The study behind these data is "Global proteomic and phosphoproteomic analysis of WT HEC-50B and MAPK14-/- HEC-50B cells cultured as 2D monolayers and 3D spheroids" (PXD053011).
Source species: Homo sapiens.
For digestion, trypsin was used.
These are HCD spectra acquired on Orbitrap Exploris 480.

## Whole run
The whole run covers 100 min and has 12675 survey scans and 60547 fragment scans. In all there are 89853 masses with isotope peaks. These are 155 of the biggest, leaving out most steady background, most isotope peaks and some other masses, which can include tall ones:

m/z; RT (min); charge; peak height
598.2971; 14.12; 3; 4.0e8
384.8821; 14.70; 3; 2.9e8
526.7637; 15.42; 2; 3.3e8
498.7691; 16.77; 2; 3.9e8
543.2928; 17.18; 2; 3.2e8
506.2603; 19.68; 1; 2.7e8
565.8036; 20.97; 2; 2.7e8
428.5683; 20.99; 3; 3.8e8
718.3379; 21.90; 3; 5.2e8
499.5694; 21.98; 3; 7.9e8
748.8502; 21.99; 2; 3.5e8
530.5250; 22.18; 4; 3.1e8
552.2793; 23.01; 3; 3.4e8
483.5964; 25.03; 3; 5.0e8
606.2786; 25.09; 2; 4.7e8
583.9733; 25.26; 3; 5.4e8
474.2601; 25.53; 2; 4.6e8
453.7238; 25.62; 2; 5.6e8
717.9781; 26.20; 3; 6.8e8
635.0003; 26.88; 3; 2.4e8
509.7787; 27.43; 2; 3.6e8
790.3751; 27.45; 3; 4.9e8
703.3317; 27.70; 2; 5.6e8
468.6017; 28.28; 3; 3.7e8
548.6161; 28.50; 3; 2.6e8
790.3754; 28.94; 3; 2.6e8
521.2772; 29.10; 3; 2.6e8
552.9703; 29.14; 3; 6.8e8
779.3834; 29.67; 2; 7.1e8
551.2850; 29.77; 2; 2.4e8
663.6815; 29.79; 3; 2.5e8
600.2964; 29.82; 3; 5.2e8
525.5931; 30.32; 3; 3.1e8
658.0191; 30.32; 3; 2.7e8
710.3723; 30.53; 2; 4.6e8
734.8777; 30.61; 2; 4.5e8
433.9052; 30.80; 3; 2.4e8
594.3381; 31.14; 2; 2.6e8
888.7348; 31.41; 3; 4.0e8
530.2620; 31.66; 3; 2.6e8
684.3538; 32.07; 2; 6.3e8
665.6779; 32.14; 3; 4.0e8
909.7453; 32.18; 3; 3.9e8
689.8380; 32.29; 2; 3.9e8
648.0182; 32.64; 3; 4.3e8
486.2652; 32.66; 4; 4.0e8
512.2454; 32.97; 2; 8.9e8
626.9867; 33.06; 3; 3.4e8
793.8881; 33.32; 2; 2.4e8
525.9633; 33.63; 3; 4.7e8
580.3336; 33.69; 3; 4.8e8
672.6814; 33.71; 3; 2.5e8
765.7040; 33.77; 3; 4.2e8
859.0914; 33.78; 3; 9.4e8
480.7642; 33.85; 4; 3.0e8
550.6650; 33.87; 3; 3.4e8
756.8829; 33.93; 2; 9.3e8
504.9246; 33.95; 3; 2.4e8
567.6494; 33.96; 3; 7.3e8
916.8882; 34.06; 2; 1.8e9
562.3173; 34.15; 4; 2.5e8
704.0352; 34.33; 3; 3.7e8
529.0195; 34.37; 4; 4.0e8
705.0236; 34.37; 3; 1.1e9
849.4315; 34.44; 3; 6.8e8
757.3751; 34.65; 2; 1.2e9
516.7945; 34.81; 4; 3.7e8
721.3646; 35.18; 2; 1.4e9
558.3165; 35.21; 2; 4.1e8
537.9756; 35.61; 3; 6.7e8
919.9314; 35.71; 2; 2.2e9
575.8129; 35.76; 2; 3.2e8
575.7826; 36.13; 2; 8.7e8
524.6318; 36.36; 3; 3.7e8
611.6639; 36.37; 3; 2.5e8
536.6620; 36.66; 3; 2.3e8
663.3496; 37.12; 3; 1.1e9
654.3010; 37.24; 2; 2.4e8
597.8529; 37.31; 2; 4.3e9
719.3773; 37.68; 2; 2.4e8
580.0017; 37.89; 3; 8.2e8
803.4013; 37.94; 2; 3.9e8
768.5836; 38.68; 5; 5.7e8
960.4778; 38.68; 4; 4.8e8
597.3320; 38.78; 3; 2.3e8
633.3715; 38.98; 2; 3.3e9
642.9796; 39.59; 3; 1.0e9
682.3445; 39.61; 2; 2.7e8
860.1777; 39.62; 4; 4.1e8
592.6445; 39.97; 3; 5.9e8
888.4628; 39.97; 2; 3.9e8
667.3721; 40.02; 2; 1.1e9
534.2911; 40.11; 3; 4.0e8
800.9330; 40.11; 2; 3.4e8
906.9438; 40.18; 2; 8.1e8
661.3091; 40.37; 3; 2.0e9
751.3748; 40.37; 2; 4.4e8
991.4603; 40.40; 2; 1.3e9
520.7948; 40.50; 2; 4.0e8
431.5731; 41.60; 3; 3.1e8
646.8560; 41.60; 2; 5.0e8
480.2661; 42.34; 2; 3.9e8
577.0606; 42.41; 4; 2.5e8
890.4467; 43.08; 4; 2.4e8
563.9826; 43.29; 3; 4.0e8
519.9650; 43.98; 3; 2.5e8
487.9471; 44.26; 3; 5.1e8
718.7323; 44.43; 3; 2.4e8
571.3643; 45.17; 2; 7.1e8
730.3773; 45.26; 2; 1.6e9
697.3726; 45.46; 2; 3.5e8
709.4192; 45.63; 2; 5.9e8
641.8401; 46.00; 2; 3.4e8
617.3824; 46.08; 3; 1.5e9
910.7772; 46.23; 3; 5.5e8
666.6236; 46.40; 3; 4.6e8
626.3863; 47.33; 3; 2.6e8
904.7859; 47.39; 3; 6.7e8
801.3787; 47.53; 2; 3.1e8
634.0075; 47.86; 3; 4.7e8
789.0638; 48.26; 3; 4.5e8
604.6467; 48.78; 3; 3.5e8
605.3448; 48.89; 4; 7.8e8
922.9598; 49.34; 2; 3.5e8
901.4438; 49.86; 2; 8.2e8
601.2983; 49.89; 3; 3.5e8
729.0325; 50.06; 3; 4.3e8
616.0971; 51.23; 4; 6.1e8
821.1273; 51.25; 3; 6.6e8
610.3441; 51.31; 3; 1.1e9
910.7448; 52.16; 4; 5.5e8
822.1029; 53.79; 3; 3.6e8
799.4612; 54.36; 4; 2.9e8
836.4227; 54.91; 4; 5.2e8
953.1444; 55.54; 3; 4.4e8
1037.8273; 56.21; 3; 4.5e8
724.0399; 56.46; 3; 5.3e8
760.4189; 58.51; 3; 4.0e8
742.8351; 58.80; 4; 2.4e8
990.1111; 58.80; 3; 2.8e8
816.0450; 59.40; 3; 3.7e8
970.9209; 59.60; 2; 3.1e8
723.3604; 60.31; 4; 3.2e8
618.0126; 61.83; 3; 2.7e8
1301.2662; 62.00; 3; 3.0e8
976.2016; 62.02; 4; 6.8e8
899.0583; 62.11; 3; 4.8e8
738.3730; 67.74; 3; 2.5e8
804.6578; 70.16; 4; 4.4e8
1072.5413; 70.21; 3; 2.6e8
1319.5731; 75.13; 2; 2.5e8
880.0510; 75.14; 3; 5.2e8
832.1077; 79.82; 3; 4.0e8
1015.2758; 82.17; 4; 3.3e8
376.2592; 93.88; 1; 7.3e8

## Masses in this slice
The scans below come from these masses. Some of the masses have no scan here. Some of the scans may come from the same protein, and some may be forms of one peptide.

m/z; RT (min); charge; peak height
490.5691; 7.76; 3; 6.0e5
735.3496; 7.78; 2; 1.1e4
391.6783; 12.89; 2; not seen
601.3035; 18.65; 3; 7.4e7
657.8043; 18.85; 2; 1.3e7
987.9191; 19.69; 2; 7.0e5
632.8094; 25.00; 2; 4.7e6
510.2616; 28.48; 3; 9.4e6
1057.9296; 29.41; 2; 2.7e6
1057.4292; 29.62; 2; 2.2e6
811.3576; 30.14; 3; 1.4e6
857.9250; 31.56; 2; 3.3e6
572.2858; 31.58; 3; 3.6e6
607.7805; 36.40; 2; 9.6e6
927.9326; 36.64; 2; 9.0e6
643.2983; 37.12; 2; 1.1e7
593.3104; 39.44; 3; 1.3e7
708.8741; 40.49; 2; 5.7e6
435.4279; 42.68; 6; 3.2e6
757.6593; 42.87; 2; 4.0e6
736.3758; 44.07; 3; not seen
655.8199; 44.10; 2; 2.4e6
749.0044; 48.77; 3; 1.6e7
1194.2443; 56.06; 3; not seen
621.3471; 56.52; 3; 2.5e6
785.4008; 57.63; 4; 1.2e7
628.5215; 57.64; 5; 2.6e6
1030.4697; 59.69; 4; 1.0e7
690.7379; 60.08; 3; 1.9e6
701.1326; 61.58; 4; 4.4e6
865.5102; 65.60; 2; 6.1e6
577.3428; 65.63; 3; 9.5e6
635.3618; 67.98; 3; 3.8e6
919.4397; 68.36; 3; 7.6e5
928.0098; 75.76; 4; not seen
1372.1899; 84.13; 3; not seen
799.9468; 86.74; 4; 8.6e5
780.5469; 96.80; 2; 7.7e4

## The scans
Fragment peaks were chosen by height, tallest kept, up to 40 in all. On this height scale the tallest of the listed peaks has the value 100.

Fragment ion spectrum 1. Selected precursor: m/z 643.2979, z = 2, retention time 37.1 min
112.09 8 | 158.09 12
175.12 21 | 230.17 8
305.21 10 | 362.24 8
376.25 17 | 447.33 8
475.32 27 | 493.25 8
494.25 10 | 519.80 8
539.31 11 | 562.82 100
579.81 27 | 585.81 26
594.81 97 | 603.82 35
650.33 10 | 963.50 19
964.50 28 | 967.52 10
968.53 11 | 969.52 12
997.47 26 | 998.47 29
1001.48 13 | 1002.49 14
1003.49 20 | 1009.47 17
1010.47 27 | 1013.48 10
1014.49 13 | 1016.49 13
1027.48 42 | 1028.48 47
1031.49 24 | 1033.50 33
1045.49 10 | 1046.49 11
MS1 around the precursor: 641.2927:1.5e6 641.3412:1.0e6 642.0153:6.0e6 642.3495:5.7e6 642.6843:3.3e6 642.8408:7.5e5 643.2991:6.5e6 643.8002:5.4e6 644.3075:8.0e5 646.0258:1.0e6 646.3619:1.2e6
Peak annotations: y1 +R 175.12, y5 493.25, b1 +(+304.21)-A 376.25, b2 +Y 539.31, y1-NH3 158.09, immonium R-NH3 112.09, whole tag 305.21
Sequence: (+304.21)-AYS(+79.97)SFGGGR [tentative]; (+304.21)-AYSS(+79.97)FGGGR [tentative]
The doubt is over which residue is modified.

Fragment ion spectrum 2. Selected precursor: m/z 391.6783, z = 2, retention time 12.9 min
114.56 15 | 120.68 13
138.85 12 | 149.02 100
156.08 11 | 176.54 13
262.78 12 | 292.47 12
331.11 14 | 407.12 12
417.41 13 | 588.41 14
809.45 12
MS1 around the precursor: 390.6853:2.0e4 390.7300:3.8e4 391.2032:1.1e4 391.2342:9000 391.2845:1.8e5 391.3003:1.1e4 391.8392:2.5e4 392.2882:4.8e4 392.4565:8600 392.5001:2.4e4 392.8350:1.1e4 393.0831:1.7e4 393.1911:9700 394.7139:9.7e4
Peak annotations: -
Sequence: no peptide assigned

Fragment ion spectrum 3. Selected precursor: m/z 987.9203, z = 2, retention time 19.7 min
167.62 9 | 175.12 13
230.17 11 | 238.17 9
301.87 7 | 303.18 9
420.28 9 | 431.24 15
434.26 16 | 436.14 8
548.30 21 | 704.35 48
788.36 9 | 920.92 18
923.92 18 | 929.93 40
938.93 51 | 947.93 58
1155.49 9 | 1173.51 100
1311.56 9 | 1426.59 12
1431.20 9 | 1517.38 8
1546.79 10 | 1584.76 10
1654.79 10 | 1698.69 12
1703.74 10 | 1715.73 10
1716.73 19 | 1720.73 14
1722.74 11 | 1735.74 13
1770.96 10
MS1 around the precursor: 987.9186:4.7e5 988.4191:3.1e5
Peak annotations: y1 +R 175.12, y3 +AG 303.18, y4 +Q 431.24, y8 788.36, y11 +PC(+57.02)Q 1173.51, b1 +(+304.21)-E 434.26, b2 +N 548.30, y11-H2O 1155.49, b4-H3PO4 704.35, prec-H3PO4++ 938.93
Sequence: (+304.21)-ENSS(+79.97)PC(+57.02)QGNGEQAGR [fairly confident]; (+304.21)-ENS(+79.97)SPC(+57.02)QGNGEQAGR [doubtful]
The doubt is over which residue is modified.

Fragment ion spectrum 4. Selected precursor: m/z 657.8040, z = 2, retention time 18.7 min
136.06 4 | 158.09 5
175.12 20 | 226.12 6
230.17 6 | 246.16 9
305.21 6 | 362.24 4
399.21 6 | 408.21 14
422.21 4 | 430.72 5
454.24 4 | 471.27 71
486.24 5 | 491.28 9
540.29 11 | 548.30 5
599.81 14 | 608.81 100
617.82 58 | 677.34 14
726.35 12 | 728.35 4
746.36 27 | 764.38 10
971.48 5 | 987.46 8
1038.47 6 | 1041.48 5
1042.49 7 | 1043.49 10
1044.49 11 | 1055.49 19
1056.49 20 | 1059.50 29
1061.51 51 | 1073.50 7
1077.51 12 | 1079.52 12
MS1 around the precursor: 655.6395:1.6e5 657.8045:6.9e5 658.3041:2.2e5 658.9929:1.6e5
Peak annotations: y1 +R 175.12, y2 +A 246.16, y4 +PQ 471.27, b1 +(+304.21)-G 362.24, b2 +E 491.28, b3 +G 548.30, b4 +E 677.34, y1-NH3 158.09, y4-NH3 454.24, y5-H3PO4 540.29, y7-H3PO4 726.35, b5-H3PO4 746.36, b7-H3PO4 971.48, prec-H3PO4++ 608.81, int PQ 226.12, whole tag 305.21
Sequence: (+304.21)-GEGES(+79.97)PQAR [confident]

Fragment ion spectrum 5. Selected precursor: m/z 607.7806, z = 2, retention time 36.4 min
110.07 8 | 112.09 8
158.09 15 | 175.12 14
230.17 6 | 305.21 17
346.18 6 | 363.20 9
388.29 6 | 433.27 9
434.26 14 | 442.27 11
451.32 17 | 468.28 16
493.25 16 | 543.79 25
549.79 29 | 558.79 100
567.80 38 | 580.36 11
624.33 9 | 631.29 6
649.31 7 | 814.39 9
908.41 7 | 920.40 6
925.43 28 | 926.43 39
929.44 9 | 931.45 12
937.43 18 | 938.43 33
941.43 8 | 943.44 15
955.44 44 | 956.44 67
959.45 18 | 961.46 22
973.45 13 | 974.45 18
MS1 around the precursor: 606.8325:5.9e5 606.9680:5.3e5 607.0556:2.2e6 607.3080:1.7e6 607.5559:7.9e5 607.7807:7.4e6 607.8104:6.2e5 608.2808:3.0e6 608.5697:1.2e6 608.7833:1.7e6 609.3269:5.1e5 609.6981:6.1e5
Peak annotations: y1 +R 175.12, y4 +GGG 346.18, y5 +F 493.25, b1 +(+304.21)-Y 468.28, y1-NH3 158.09, y7-H3PO4 649.31, b3-H3PO4 624.33, b5-H2O 908.41, prec-H3PO4++ 558.79, immonium R-NH3 112.09, whole tag 305.21
Sequence: (+304.21)-YSS(+79.97)FGGGR [tentative]; (+304.21)-YS(+79.97)SFGGGR [doubtful]
The doubt is over which residue is modified.

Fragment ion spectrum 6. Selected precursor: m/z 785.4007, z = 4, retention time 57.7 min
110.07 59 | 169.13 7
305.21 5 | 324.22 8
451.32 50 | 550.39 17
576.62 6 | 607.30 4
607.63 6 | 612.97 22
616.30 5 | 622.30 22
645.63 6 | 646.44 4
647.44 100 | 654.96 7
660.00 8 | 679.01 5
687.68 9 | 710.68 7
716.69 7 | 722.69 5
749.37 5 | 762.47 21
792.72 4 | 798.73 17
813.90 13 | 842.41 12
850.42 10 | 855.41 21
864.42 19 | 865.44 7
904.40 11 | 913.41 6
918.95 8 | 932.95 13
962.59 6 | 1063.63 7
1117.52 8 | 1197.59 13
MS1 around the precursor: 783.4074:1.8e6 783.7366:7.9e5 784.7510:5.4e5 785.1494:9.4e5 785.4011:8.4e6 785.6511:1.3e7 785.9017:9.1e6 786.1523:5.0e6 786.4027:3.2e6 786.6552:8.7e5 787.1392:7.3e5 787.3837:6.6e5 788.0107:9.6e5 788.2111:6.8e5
Peak annotations: y1 +K(+304.21) 451.32, y2 +V 550.39, y3 +P 647.44, y3++ 324.22, y4 +D 762.47, y6 +SL 962.59, y7 +T 1063.63, b12++ 913.41, b13+++ +H 654.96, b10-H3PO4++ 749.37, b11-H3PO4++ 813.90, b12-H3PO4++ 864.42, b12-H2O++ 904.40, b13-H3PO4++ 932.95, b18-H3PO4++ 1197.59, immonium H 110.07, whole tag 305.21
Sequence: (+304.21)-S(+79.97)YRGDREAFEETHLTSLDPVK(+304.21) [confident]

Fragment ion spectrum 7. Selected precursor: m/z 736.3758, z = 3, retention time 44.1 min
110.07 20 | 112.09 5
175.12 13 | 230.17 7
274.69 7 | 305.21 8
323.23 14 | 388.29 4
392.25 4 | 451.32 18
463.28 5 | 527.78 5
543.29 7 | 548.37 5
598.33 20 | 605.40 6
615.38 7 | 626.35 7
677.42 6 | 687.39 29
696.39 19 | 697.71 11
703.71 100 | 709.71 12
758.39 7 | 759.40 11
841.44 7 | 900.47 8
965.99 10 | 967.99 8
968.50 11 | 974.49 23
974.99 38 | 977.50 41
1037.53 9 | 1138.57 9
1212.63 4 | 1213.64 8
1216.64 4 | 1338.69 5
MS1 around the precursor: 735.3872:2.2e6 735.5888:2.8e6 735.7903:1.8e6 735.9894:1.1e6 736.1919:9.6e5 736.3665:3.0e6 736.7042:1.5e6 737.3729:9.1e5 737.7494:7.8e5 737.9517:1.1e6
Peak annotations: y1 +R 175.12, b1 +(+304.21)-S 392.25, b2 +A 463.28, b3 +Y 626.35, b5 +QS 841.44, y6-H3PO4 598.33, y9-H3PO4++ 527.78, prec-H3PO4+++ 703.71, immonium H 110.07, immonium R-NH3 112.09, whole tag 305.21
Sequence: (+304.21)-SAYQSITHYRPVSAS(+79.97)R [tentative]; (+304.21)-SAYQSITHYRPVS(+79.97)ASR [doubtful]
The doubt is over which residue is modified.

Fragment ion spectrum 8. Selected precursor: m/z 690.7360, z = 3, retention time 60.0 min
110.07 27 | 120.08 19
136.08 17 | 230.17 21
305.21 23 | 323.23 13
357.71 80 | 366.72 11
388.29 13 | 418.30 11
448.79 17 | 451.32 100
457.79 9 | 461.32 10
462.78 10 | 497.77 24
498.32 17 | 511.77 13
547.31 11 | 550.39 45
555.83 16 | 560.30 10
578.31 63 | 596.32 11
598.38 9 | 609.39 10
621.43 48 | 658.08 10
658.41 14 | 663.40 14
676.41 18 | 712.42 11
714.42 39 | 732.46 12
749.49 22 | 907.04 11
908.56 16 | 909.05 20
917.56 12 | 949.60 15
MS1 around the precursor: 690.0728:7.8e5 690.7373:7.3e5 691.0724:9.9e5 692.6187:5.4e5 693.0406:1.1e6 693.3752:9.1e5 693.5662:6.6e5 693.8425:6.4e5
Peak annotations: y1 +K(+304.21) 451.32, y2 +V 550.39, y3 +A 621.43, y4 +Q 749.49, y6 +SL 949.60, b1 +(+304.21)-R 461.32, b6++ 511.77, y4-NH3 732.46, b4-H3PO4 714.42, b4-H3PO4++ 357.71, b6-H3PO4++ 462.78, b8-H3PO4++ 555.83, b10-H3PO4++ 676.41, prec-H3PO4+++ 658.08, whole tag 305.21, prec-H3PO4+++ 13C 658.41
Sequence: (+304.21)-RSPS(+79.97)PLVSLQAVK(+304.21) [fairly confident]; (+304.21)-RS(+79.97)PSPLVSLQAVK(+304.21) [doubtful]
The doubt is over which residue is modified.

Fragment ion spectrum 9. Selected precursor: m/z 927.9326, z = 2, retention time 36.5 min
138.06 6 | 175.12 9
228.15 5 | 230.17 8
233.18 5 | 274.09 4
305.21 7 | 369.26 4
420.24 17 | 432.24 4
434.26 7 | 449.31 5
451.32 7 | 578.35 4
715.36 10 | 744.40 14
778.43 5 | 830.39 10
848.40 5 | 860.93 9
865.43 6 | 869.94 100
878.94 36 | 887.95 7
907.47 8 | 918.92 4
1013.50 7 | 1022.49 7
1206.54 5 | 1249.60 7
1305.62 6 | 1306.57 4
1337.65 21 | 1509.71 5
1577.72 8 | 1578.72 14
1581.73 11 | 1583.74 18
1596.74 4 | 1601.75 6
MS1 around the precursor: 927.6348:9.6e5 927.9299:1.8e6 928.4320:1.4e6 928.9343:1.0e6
Peak annotations: y1 +R 175.12, y7 744.40, y10 +PGD 1013.50, b1 +(+304.21)-D 420.24, y14-H3PO4 1337.65, prec-H3PO4++ 878.94, prec-H2O++ 918.92, whole tag 305.21
Sequence: (+304.21)-DPSAS(+79.97)PGDAGEQAIR [leaning]; (+304.21)-DPS(+79.97)ASPGDAGEQAIR [doubtful]
The doubt is over which residue is modified.

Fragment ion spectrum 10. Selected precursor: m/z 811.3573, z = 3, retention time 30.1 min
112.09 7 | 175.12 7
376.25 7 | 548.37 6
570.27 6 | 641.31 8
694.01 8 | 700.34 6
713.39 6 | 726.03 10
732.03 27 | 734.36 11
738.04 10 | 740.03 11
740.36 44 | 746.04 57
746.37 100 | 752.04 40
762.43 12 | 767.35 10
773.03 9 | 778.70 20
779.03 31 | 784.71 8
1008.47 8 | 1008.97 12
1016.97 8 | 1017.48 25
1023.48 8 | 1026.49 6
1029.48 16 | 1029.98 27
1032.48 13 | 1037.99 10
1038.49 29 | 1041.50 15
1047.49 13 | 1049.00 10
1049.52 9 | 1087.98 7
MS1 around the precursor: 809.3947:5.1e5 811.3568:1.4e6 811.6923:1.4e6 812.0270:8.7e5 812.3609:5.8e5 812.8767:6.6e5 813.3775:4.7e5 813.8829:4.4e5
Peak annotations: y1 +R 175.12, y6 570.27, y7 +A 641.31, b1 +(+304.21)-A 376.25, b4 +YSS 713.39, y9-H3PO4 767.35, b18-H3PO4++ 1008.47, prec-H3PO4+++ 778.70, immonium R-NH3 112.09, prec-H3PO4+++ 13C 779.03, b18-H3PO4++ 13C 1008.97
Sequence: (+304.21)-AYSSFGGGRGS(+79.97)RGS(+79.97)AGGHGSR [doubtful]; (+304.21)-AYS(+79.97)SFGGGRGSRGS(+79.97)AGGHGSR [doubtful]; (+304.21)-AYSS(+79.97)FGGGRGSRGS(+79.97)AGGHGSR [doubtful]; (+304.21)-AYS(+79.97)SFGGGRGS(+79.97)RGSAGGHGSR [doubtful]
The doubt is over which residue is modified.

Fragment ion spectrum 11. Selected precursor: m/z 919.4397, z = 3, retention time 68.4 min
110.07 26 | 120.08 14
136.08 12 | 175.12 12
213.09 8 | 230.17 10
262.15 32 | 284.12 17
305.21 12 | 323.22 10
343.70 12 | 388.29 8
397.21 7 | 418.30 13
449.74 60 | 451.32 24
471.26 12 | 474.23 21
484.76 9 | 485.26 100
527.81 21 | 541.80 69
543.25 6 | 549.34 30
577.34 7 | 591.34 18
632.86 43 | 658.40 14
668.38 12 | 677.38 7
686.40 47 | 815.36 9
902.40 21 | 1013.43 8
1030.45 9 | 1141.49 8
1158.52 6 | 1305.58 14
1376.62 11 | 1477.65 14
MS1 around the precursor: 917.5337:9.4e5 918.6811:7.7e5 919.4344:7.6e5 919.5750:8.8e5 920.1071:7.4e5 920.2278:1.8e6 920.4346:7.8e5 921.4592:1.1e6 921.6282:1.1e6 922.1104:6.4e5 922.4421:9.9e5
Peak annotations: y1 +R 175.12, y2 +S 262.15, y4 +PD 474.23, b1 +(+304.21)-L 418.30, b2 +M 549.34, b3 +H 686.40, b3++ 343.70, b5++ +PD 449.74, b6++ +A 485.26, b7++ +L 541.80, b8++ +V 591.34, b10++ +TA 677.38, y5-H3PO4 543.25, y8-H3PO4 815.36, y9-H3PO4 902.40, y10-H3PO4 1030.45, y11-H3PO4 1158.52, y12-H3PO4 1305.58, y13-H3PO4 1376.62, y14-H3PO4 1477.65, b9-H2O++ 632.86, a3 658.40, int PD 213.09, int PDA 284.12, int PDAL 397.21, immonium H 110.07, immonium F 120.08, whole tag 305.21
Sequence: (+304.21)-LMHPDALVTAFQQSGSQS(+79.97)PDSR [fairly confident]

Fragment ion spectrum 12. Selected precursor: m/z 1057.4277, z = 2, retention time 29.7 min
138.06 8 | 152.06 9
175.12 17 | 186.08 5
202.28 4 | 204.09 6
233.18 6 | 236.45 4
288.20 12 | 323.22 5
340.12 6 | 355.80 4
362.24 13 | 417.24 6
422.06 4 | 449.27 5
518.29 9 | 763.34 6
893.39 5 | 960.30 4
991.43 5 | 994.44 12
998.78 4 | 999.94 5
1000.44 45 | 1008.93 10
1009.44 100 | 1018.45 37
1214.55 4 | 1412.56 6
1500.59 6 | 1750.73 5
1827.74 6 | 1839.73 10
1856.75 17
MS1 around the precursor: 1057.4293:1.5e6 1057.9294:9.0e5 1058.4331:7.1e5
Peak annotations: y1 +R 175.12, y2 +L 288.20, y3 +E 417.24, y6 +C(+57.02)GE 763.34, b1 +(+304.21)-G 362.24, b2 +S 449.27, b3-H3PO4 518.29
Sequence: (+304.21)-GSS(+79.97)SGSC(+57.02)SQEC(+57.02)GEELR [tentative]; (+304.21)-GSSS(+79.97)GSC(+57.02)SQEC(+57.02)GEELR [doubtful]; (+304.21)-GSSSGS(+79.97)C(+57.02)SQEC(+57.02)GEELR [doubtful]; (+304.21)-GSSSGSC(+57.02)S(+79.97)QEC(+57.02)GEELR [doubtful]
The doubt is over which residue is modified.

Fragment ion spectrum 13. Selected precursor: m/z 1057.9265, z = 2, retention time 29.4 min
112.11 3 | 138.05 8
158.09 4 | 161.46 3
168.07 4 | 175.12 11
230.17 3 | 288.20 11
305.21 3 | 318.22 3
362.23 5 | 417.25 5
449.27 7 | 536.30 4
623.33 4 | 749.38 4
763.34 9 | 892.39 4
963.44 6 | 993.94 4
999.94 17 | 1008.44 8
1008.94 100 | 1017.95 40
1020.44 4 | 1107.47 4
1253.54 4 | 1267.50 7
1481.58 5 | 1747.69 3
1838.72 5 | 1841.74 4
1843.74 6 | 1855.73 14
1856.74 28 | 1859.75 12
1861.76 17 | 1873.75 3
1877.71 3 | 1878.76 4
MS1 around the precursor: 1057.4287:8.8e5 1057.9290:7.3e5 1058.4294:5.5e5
Peak annotations: y1 +R 175.12, y2 +L 288.20, y3 +E 417.25, y6 +C(+57.02)GE 763.34, y7 +E 892.39, y8 +Q 1020.44, y9 +S 1107.47, y10 +C(+57.02) 1267.50, b1 +(+304.21)-G 362.23, b2 +S 449.27, b3 +S 536.30, b4 +S 623.33, y1-NH3 158.09, b6-H3PO4 749.38, b10-H3PO4 1253.54, b15-H3PO4 1841.74, prec-H3PO4++ 1008.44, whole tag 305.21, prec-H3PO4++ 13C 1008.94
Sequence: (+304.21)-GSSSGS(+79.97)C(+57.02)SQEC(+57.02)GEELR picked at isotope +1 [fairly confident]; (+304.21)-GSSS(+79.97)GSC(+57.02)SQEC(+57.02)GEELR picked at isotope +1 [doubtful]
The doubt is over which residue is modified.

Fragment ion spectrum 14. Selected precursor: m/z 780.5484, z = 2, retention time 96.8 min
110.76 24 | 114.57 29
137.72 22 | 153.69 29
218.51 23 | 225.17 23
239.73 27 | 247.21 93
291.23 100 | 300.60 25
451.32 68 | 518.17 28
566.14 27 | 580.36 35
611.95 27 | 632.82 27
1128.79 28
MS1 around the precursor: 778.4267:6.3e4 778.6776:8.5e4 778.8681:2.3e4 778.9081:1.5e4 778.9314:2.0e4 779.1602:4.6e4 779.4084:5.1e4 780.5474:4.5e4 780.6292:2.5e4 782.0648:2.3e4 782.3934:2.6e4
Peak annotations: -
Sequence: no reliable match

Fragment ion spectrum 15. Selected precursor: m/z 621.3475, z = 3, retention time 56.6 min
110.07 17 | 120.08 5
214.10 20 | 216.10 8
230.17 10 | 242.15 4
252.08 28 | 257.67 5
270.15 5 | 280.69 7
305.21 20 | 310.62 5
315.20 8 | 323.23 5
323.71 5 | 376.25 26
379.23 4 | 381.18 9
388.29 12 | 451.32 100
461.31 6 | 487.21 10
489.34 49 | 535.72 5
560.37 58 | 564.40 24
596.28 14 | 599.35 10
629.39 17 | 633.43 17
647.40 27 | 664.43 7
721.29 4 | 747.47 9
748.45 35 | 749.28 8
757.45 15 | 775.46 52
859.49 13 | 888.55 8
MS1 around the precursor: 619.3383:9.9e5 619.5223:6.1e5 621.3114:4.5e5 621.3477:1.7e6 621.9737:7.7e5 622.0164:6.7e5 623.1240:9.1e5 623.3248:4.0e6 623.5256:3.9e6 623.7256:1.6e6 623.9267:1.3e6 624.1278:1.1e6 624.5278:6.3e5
Peak annotations: y1 +K(+304.21) 451.32, y2 +L 564.40, b1 +(+304.21)-A 376.25, b2 +L 489.34, b3 +A 560.37, b4 +S 647.40, b5 +Q 775.46, b6 +L 888.55, y3-H3PO4 633.43, y4-H3PO4 748.45, b4-H2O 629.39, b5-H2O 757.45, a5 747.47, int SQ 216.10, int QL 242.15, whole tag 305.21
Sequence: (+304.21)-ALASQLQDS(+79.97)LK(+304.21) [confident]

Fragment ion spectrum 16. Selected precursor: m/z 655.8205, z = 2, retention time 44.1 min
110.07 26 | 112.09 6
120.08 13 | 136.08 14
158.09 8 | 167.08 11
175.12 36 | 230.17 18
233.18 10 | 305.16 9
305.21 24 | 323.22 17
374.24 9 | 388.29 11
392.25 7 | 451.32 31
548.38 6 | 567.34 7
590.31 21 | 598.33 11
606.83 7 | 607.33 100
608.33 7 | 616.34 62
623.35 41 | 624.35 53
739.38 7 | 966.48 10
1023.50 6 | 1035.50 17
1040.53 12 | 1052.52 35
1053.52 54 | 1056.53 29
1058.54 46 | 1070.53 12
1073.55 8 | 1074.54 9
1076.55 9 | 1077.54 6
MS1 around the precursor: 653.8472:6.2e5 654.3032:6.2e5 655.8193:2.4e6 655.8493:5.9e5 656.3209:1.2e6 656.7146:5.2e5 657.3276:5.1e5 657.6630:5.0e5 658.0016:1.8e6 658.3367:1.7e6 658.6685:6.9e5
Peak annotations: y1 +R 175.12, y5 623.35, b1 +(+304.21)-S 392.25, y1-NH3 158.09, y2-NH3 305.16, b3-H3PO4 590.31, prec-H3PO4++ 606.83, immonium R-NH3 112.09, immonium F 120.08, whole tag 305.21
Sequence: (+304.21)-ST(+79.97)DISTFR [tentative]; (+304.21)-S(+79.97)TDISTFR [doubtful]
The doubt is over which residue is modified.

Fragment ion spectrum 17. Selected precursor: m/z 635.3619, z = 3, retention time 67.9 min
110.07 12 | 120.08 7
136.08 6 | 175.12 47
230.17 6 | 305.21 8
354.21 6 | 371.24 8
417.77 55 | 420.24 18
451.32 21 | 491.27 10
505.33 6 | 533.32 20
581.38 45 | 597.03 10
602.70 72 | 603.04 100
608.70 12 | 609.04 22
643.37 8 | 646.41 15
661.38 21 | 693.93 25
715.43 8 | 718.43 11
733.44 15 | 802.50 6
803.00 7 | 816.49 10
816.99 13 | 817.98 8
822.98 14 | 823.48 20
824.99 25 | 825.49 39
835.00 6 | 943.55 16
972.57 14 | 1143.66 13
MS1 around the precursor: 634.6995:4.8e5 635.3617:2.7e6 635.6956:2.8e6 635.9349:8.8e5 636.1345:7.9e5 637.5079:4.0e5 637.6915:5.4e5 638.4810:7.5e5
Peak annotations: y1 +R 175.12, y3 +PV 371.24, y5 +PL 581.38, y7++ +PR 417.77, b1 +(+304.21)-D 420.24, b2 +L 533.32, b3 +L 646.41, b4 +S 733.44, y3-NH3 354.21, y13-H3PO4++ 693.93, b4-H2O 715.43, b7-H3PO4 972.57, b11-H3PO4++ 718.43, b13-H3PO4++ 816.49, a2 505.33, prec-H3PO4+++ 602.70, whole tag 305.21, prec-H3PO4+++ 13C 603.04, b13-H3PO4++ 13C 816.99
Sequence: (+304.21)-DLLSLGS(+79.97)PRPLPVR [confident]

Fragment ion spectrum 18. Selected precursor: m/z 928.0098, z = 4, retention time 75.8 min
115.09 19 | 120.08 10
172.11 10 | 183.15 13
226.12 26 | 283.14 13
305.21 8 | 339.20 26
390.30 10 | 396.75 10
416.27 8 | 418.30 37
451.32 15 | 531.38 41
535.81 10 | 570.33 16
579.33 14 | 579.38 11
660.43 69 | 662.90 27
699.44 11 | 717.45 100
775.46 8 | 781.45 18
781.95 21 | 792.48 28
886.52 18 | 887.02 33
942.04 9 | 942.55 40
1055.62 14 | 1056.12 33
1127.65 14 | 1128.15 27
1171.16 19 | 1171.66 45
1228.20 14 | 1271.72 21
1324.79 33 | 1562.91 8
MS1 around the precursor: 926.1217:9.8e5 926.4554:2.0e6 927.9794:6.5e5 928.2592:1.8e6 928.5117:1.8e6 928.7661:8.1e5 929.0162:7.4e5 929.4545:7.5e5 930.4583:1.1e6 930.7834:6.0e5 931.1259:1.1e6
Peak annotations: y7 792.48, y7++ 396.75, y12 1324.79, y12++ 662.90, b1 +(+304.21)-I 418.30, b2 +L 531.38, b3 +E 660.43, b4 +G 717.45, b6 +PQ 942.55, y7-NH3 775.46, y15-H3PO4++ 781.45, y17-H3PO4++ 886.52, y20-H3PO4++ 1055.62, y22-H3PO4++ 1127.65, y23-H3PO4++ 1171.16, b4-H2O 699.44, a1 390.30, int PQ 226.12, int GPQ 283.14, int PLQ 339.20, whole tag 305.21, y15-H3PO4++ 13C 781.95, y17-H3PO4++ 13C 887.02, y20-H3PO4++ 13C 1056.12, y22-H3PO4++ 13C 1128.15, y23-H3PO4++ 13C 1171.66
Sequence: (+304.21)-ILEGPQQSLSGSPLQPIPAS(+79.97)PPPQIPPGLRPR [fairly confident]

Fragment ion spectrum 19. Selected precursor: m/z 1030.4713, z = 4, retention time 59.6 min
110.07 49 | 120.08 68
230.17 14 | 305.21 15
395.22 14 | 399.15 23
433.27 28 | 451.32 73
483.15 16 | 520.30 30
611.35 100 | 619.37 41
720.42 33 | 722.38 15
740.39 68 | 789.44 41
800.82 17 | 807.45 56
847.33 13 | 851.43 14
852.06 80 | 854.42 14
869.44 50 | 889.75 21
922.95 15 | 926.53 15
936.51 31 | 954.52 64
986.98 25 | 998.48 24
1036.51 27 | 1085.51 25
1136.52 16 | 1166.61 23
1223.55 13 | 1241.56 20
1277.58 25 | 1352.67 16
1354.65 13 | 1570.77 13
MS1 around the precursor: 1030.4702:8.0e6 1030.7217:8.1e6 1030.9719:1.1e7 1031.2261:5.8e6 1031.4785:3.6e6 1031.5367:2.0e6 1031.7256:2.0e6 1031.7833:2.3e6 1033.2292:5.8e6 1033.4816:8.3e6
Peak annotations: y1 +K(+304.21) 451.32, y2 +C(+57.02) 611.35, y3 +E 740.39, y4 +E 869.44, y5 +E 998.48, y6 +S 1085.51, b1 +(+304.21)-Q 433.27, b2 +S 520.30, b3 +V 619.37, b4 +T 720.42, b5 +S 807.45, b6 +F 954.52, b8 +PD 1166.61, b10 +AD 1352.67, b12 +AF 1570.77, b13++ +H 854.42, b14++ +H 922.95, b15++ +Q 986.98, b16++ +V 1036.51, b20++ 1277.58, b20+++ 852.06, b21+++ +L 889.75, y3-H2O 722.38, y4-H2O 851.43, y8-H3PO4 1241.56, y9-H3PO4 1354.65, b5-H2O 789.44, b6-H2O 936.51, a6 926.53, int PDAD 399.15, int HDDD 483.15, immonium H 110.07, immonium F 120.08, whole tag 305.21
Sequence: (+304.21)-QSVTSFPDADAFHHQVHDDDLLSS(+79.97)SEEEC(+57.02)K(+304.21) [tentative]; (+304.21)-QSVTSFPDADAFHHQVHDDDLLS(+79.97)SSEEEC(+57.02)K(+304.21) [doubtful]
The doubt is over which residue is modified.

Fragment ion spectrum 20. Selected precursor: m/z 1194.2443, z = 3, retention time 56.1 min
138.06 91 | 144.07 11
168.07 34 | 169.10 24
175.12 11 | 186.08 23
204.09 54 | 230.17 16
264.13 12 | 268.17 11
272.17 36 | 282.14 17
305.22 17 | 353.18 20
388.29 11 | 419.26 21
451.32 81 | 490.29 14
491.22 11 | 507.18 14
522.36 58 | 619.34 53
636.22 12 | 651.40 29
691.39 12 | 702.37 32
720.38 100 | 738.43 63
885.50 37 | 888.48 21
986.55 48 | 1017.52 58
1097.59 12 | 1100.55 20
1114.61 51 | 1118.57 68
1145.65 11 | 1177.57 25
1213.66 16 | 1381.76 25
Peak annotations: y1 +K(+304.21) 451.32, y2 +A 522.36, y3 +E 651.40, y4 +S 738.43, y5 +F 885.50, y6 +T 986.55, y7 +Q 1114.61, y10 +PAV 1381.76, y10++ 691.39, b1 +(+304.21)-N 419.26, b2 +A 490.29, b3 +E 619.34, b4 +T 720.38, b6 +PA 888.48, b7 +E 1017.52, b8 +T 1118.57, y7-NH3 1097.59, b4-H2O 702.37, b8-H2O 1100.55, int PA 169.10, int PAV 268.17, whole tag 305.22
Sequence: (+304.21)-NAETPAETPTTAEAC(+57.02)SPS(+79.97)PAVQTFSEAK(+304.21) [tentative]; (+304.21)-NAETPAETPTTAEAC(+57.02)S(+79.97)PSPAVQTFSEAK(+304.21) [tentative]; (+304.21)-NAETPAETPTT(+79.97)AEAC(+57.02)SPSPAVQTFSEAK(+304.21) [doubtful]; (+304.21)-NAETPAETPT(+79.97)TAEAC(+57.02)SPSPAVQTFSEAK(+304.21) [doubtful]
The doubt is over which residue is modified.

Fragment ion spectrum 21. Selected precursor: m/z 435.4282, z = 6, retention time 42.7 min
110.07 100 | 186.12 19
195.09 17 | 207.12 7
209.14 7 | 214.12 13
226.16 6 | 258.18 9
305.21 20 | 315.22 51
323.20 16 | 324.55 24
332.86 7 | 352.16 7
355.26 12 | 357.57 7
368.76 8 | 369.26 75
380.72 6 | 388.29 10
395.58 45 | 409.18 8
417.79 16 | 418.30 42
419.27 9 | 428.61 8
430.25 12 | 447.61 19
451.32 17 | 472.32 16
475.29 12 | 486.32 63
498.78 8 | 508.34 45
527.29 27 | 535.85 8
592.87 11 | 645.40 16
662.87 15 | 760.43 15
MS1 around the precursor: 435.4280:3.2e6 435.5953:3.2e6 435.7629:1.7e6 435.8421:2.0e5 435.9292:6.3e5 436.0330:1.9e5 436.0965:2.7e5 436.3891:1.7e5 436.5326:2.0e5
Peak annotations: y1 +K(+304.21) 451.32, y1++ 226.16, y2 +G 508.34, y3 +H 645.40, y3++ 323.20, y4 +D 760.43, y4++ 380.72, y5++ +V 430.25, y6++ +H 498.78, y6+++ 332.86, y7++ +G 527.29, y10++ +GTI 662.87, b1++ +(+304.21)-K(+304.21) 369.26, b2++ +P 417.79, b3++ +H 486.32, b3+++ 324.55, b4++ +V 535.85, b4+++ 357.57, b5++ +N 592.87, b5+++ 395.58, b6+++ +V 428.61, b7+++ +G 447.61, int VN-CO 186.12, int GH 195.09, int VN 214.12, int HVD 352.16, int GHVD 409.18, immonium H 110.07, whole tag 305.21
Sequence: (+304.21)-K(+304.21)PHVNVGTIGHVDHGK(+304.21) [confident]

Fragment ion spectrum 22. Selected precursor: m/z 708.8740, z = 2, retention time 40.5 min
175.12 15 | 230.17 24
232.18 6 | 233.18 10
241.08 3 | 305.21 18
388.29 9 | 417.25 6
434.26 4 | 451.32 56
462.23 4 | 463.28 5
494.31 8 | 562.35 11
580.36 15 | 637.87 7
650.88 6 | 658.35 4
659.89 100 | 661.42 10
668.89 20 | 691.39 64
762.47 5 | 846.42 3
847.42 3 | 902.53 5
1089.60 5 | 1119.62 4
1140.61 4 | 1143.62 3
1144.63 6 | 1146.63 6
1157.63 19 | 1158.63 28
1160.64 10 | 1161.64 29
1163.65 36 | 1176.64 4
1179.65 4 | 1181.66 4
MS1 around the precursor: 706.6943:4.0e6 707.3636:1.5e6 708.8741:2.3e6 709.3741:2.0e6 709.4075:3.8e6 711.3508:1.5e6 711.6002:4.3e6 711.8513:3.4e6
Peak annotations: y1 +R 175.12, y3 +LE 417.25, b2 +(+304.21)-GT 463.28, b3 +V 562.35, b4 +V 661.42, b5 +T 762.47, y6-H3PO4 658.35, b7-H3PO4 902.53, prec-H3PO4++ 659.89, whole tag 305.21
Sequence: (+304.21)-GTVVTGT(+79.97)LER [fairly confident]

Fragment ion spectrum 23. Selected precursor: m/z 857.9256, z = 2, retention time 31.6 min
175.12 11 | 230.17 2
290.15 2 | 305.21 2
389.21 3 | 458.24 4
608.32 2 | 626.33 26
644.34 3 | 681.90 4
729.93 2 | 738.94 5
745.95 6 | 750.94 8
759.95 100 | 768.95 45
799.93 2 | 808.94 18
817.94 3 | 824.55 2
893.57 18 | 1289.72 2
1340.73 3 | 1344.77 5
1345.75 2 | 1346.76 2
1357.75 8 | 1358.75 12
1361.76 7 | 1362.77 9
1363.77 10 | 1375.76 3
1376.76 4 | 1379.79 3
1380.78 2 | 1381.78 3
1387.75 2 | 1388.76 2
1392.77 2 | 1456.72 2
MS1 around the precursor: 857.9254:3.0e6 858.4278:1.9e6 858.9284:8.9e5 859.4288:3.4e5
Peak annotations: y1 +R 175.12, y2 +D 290.15, y3 +V 389.21, b2 +(+304.21)-SK(+304.21) 824.55, y4-H3PO4 458.24, y6-H3PO4 626.33, b3-H3PO4 893.57, prec-H3PO4++ 808.94, whole tag 305.21
Sequence: (+304.21)-SK(+304.21)S(+79.97)PAS(+79.97)VDR [confident]

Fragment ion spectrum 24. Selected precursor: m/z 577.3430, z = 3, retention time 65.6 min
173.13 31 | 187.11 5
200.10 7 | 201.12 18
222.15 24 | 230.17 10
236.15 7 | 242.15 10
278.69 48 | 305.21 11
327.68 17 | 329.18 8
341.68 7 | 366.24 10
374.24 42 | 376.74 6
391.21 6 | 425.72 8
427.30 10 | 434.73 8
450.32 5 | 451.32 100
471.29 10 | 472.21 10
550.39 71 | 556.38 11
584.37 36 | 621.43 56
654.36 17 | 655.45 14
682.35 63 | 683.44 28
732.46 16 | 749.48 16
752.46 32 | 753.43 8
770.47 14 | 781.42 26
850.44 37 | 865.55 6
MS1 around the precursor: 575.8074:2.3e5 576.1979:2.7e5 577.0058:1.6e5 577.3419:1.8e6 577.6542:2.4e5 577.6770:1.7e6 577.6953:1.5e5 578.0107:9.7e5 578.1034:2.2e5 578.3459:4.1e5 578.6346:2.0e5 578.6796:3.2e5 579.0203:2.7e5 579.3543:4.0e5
Against scan 8, this peptide measures about 340.18 Da lighter. Recurring here: that scan's y1, y2, y3 and y4.
Peak annotations: y1 +K(+304.21) 451.32, y2 +V 550.39, y3 +A 621.43, y4 +Q 749.48, b1 +(+304.21)-S(+79.97) 472.21, b3 +PL 682.35, b4 +V 781.42, y4-NH3 732.46, b2-H3PO4 471.29, b3-H3PO4 584.37, b4-H3PO4 683.44, b5-H3PO4 770.47, b5-H2O 850.44, a3 654.36, a4 753.43, int SL-CO 173.13, int VS 187.11, int QA 200.10, int SL 201.12, int LQ 242.15, int SLQ 329.18, whole tag 305.21
Sequence: (+304.21)-S(+79.97)PLVSLQAVK(+304.21) [confident]

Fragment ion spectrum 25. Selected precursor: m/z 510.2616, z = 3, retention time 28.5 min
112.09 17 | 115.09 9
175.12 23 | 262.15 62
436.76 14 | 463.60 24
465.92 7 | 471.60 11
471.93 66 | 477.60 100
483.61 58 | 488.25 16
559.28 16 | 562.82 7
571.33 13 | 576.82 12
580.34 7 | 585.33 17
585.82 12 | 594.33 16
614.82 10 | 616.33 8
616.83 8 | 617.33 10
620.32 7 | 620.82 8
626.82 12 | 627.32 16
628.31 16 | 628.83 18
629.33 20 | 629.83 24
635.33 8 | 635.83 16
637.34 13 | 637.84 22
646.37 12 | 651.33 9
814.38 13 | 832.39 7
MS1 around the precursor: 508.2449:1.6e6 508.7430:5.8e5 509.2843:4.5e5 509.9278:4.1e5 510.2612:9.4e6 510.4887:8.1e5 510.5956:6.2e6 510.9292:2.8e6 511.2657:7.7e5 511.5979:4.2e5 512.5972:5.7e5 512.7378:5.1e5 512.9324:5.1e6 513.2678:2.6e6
Peak annotations: y1 +R 175.12, y2 +S 262.15, y4 +PE 488.25, y5 +A 559.28, y6-H3PO4 628.31, y7-H3PO4 814.38, b4-H3PO4++ 436.76, b7-H3PO4++ 585.33, prec-H3PO4+++ 477.60, immonium R-NH3 112.09
Sequence: (+304.21)-RRWS(+79.97)APESR [confident]

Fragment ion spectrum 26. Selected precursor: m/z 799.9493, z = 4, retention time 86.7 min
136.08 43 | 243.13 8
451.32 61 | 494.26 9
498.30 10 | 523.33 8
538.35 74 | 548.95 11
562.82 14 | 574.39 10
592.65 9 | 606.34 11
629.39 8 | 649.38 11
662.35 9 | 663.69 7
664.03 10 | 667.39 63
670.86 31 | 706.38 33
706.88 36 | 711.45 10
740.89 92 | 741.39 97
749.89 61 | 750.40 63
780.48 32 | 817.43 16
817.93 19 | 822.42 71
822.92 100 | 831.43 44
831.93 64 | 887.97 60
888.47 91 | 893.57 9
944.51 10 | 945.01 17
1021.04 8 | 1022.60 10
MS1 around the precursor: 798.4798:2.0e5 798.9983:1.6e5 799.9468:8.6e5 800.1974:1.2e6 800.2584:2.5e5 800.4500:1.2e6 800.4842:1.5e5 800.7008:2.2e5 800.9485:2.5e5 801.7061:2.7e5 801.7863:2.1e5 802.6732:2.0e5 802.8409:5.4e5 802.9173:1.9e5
Peak annotations: y1 +K(+304.21) 451.32, y2 +S 538.35, y3 +E 667.39, y4 +L 780.48, y5 +L 893.57, y6 +E 1022.60, b3 +(+304.21)-AVV 574.39, b4 +H 711.45, b7++ +GLN 498.30, b8++ +E 562.82, b9++ +S 606.34, b10++ +E 670.86, b11++ +A 706.38, b12++ +S 749.89, b13++ +Y 831.43, b14++ +L 887.97, b15++ +I 944.51, y3-H2O 649.38, b12-H2O++ 740.89, b13-H2O++ 822.42, int EL 243.13, immonium Y 136.08, b11++ 13C 706.88, b12-H2O++ 13C 741.39, b12++ 13C 750.40, b13-H2O++ 13C 822.92, b13++ 13C 831.93, b14++ 13C 888.47, b15++ 13C 945.01
Sequence: (+304.21)-AVVHGLNESEASYLITSVELLESK(+304.21) [confident]

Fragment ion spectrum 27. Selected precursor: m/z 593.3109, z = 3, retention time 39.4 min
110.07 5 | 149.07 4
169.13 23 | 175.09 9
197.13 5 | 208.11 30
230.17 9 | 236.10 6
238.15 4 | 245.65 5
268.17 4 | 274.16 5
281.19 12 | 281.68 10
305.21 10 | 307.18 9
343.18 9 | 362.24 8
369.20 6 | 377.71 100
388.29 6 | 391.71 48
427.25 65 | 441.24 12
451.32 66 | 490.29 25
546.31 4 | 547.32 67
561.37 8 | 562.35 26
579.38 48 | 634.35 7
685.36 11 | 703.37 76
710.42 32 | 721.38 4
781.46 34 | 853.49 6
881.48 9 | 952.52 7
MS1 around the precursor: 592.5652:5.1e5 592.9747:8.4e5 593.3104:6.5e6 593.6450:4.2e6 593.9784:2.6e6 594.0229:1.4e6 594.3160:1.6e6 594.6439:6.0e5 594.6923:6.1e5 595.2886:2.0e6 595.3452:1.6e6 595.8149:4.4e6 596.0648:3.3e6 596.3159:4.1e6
Peak annotations: y1 +K(+304.21) 451.32, y2 +Q 579.38, y3 +M 710.42, y4 +A 781.46, b1 +(+304.21)-G 362.24, b2 +Q 490.29, b3 +G 547.32, b4 +S 634.35, y2-H2O 561.37, y2-NH3 562.35, y2-NH3++ 281.68, b5-H3PO4 703.37, int PV-CO 169.13, int PV 197.13, int PVA 268.17, whole tag 305.21
Sequence: (+304.21)-GQGSS(+79.97)PVAMQK(+304.21) [confident]

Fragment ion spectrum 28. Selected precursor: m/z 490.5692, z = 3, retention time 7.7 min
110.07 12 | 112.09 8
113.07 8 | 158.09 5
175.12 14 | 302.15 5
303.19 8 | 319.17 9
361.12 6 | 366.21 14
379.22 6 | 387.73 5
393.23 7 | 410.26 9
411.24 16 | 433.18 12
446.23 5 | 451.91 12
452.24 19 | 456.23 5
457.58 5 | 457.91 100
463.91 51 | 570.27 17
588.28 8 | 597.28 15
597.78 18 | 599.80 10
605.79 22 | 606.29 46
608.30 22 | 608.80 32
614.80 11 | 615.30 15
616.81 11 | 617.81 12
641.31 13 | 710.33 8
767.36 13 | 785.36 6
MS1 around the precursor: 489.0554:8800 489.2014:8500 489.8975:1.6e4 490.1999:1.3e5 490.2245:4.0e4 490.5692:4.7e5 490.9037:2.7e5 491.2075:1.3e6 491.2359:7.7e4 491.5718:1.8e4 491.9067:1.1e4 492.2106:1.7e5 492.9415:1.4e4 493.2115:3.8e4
Peak annotations: y1 +R 175.12, y3 +GS 319.17, y4 +H 456.23, y6 +GG 570.27, y7 +A 641.31, b3++ +(+304.21)-GSR 303.19, y1-NH3 158.09, y3-NH3 302.15, y8-H3PO4 710.33, y9-H3PO4 767.36, b5-H3PO4++ 366.21, prec-H3PO4+++ 457.91, immonium H 110.07, immonium R-NH3 112.09
Sequence: (+304.21)-GSRGS(+79.97)AGGHGSR [fairly confident]

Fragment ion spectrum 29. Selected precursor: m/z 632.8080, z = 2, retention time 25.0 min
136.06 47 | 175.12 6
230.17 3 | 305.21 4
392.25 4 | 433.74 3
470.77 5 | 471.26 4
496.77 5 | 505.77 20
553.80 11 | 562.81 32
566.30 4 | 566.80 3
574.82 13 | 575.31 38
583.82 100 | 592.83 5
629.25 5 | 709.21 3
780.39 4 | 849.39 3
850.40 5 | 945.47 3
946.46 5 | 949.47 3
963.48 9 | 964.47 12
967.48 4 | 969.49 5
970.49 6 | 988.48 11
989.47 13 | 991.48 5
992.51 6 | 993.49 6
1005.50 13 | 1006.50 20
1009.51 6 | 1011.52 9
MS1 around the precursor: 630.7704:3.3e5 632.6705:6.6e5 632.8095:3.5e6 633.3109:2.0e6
Peak annotations: y1 +R 175.12, b1 +(+304.21)-S 392.25, b6++ 433.74, b8-H3PO4 992.51, b8-H3PO4++ 496.77, prec-H3PO4++ 583.82, whole tag 305.21
Sequence: (+304.21)-SFGGGRGS(+79.97)R [tentative]

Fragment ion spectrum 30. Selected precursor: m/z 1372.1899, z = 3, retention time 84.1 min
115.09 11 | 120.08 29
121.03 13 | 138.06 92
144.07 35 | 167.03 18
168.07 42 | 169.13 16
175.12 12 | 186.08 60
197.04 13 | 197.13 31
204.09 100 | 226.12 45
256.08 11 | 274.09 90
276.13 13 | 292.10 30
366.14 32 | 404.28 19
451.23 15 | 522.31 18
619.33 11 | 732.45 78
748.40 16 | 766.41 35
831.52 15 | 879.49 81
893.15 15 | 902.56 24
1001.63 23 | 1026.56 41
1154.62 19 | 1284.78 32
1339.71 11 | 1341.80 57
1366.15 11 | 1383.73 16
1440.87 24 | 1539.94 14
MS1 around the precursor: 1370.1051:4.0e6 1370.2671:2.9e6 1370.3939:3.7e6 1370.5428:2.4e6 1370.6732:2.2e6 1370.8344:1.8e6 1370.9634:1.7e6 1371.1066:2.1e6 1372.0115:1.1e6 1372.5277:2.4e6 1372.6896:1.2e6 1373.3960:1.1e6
Peak annotations: -
Sequence: no confident match

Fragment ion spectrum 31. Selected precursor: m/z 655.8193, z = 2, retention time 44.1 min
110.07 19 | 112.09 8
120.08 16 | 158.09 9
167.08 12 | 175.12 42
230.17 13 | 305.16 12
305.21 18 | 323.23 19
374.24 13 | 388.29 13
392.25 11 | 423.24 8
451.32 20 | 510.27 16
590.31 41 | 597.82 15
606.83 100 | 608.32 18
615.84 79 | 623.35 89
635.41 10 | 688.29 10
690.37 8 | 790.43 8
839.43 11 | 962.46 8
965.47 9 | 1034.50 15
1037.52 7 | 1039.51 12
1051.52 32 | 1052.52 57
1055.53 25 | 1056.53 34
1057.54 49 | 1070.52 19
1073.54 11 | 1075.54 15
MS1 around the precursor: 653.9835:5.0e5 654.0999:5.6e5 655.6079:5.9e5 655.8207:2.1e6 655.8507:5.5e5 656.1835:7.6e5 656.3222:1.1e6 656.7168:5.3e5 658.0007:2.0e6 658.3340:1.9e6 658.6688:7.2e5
Peak annotations: y1 +R 175.12, y3 +TF 423.24, y4 +S 510.27, y5 +I 623.35, y7 +TD 839.43, b3 +(+304.21)-S(+79.97)TD 688.29, y1-NH3 158.09, y2-NH3 305.16, b3-H3PO4 590.31, b5-H3PO4 790.43, prec-H3PO4++ 606.83, immonium R-NH3 112.09, immonium F 120.08, whole tag 305.21
Sequence: (+304.21)-S(+79.97)TDISTFR [fairly confident]; (+304.21)-ST(+79.97)DISTFR [doubtful]
The doubt is over which residue is modified.

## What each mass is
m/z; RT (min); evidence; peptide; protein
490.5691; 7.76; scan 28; (+304.21)-GSRGS(+79.97)AGGHGSR; EIF4H
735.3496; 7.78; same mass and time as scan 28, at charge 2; (+304.21)-GSRGS(+79.97)AGGHGSR; EIF4H
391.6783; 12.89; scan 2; unlabelled; -
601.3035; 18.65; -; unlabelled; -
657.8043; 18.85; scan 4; (+304.21)-GEGES(+79.97)PQAR; VCL
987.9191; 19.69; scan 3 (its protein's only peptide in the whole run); (+304.21)-ENSS(+79.97)PC(+57.02)QGNGEQAGR (site uncertain); BEND3 (rests on one peptide)
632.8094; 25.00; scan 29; (+304.21)-SFGGGRGS(+79.97)R (only a guess); EIF4H, if the peptide is right
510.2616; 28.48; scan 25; (+304.21)-RRWS(+79.97)APESR; ATXN1
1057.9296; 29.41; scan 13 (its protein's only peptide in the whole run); (+304.21)-GSSSGS(+79.97)C(+57.02)SQEC(+57.02)GEELR picked at isotope +1 (site uncertain); TBC1D8 (rests on one peptide)
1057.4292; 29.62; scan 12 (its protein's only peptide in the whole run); (+304.21)-GSS(+79.97)SGSC(+57.02)SQEC(+57.02)GEELR (site uncertain); TBC1D8 (rests on one peptide)
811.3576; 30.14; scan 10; (+304.21)-AYSSFGGGRGS(+79.97)RGS(+79.97)AGGHGSR (only a guess); EIF4H, if the peptide is right
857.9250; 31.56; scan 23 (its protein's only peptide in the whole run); (+304.21)-SK(+304.21)S(+79.97)PAS(+79.97)VDR; SRSF5 (rests on one peptide)
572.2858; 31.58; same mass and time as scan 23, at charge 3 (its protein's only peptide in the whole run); (+304.21)-SK(+304.21)S(+79.97)PAS(+79.97)VDR; SRSF5 (rests on one peptide)
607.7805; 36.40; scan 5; (+304.21)-YSS(+79.97)FGGGR (site uncertain); EIF4H
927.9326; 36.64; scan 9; (+304.21)-DPSAS(+79.97)PGDAGEQAIR (site uncertain); VCL
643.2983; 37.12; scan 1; (+304.21)-AYS(+79.97)SFGGGR (site uncertain); EIF4H
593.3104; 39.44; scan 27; (+304.21)-GQGSS(+79.97)PVAMQK(+304.21); VCL
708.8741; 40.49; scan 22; (+304.21)-GTVVTGT(+79.97)LER; TUFM
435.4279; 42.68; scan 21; (+304.21)-K(+304.21)PHVNVGTIGHVDHGK(+304.21); TUFM
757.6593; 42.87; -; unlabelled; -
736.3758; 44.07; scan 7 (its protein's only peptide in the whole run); (+304.21)-SAYQSITHYRPVSAS(+79.97)R (only a guess); EMD, if the peptide is right (rests on one peptide)
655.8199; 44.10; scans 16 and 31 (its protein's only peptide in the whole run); (+304.21)-S(+79.97)TDISTFR (site uncertain); GHDC (rests on one peptide)
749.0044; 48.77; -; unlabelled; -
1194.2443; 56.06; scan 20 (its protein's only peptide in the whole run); (+304.21)-NAETPAETPTTAEAC(+57.02)SPS(+79.97)PAVQTFSEAK(+304.21) (site uncertain); ZBTB40 (rests on one peptide)
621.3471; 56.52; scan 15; (+304.21)-ALASQLQDS(+79.97)LK(+304.21); VCL
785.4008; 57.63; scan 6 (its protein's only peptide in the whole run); (+304.21)-S(+79.97)YRGDREAFEETHLTSLDPVK(+304.21); PNPO (rests on one peptide)
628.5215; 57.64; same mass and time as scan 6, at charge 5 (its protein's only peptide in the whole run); (+304.21)-S(+79.97)YRGDREAFEETHLTSLDPVK(+304.21); PNPO (rests on one peptide)
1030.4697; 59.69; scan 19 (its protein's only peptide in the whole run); (+304.21)-QSVTSFPDADAFHHQVHDDDLLSS(+79.97)SEEEC(+57.02)K(+304.21) (site uncertain); EMD (rests on one peptide)
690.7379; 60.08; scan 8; (+304.21)-RSPS(+79.97)PLVSLQAVK(+304.21) (site uncertain); HPS5
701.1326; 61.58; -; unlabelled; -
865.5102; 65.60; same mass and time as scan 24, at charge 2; (+304.21)-S(+79.97)PLVSLQAVK(+304.21); HPS5
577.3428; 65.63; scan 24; (+304.21)-S(+79.97)PLVSLQAVK(+304.21); HPS5
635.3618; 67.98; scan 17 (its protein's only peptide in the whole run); (+304.21)-DLLSLGS(+79.97)PRPLPVR; KIF12 (rests on one peptide)
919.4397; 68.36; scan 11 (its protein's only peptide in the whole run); (+304.21)-LMHPDALVTAFQQSGSQS(+79.97)PDSR; TBC1D8 (rests on one peptide)
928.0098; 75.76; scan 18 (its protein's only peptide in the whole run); (+304.21)-ILEGPQQSLSGSPLQPIPAS(+79.97)PPPQIPPGLRPR; POLR1G (rests on one peptide)
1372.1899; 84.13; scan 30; unlabelled; -
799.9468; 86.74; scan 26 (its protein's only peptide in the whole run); (+304.21)-AVVHGLNESEASYLITSVELLESK(+304.21); ACSL4 (rests on one peptide)
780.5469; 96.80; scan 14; unlabelled; -

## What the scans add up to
- Scans 1, 5 and 28: 3 peptides of Eukaryotic translation initiation factor 4H (EIF4H, Q15056). These scans cover residues 11-31 of its 248 residues. Scans 10 and 29 may belong here too.
- Scans 4, 9, 15 and 27: 4 peptides of Vinculin (VCL, P18206). These scans cover residues 286-300, 342-352 and 562-581 of its 1134 residues.
- Scans 8 and 24: 2 peptides of BLOC-2 complex member HPS5 (HPS5, Q9UPZ3). These scans cover residues 531-543 of its 1129 residues.
- Scans 11, 12 and 13: 2 peptides of TBC1 domain family member 8 (TBC1D8, O95759). These scans cover residues 447-468 and 1034-1049 of its 1140 residues.
- Scans 21 and 22: 2 peptides of Elongation factor Tu, mitochondrial (TUFM, P49411). These scans cover residues 58-73 and 275-284 of its 455 residues.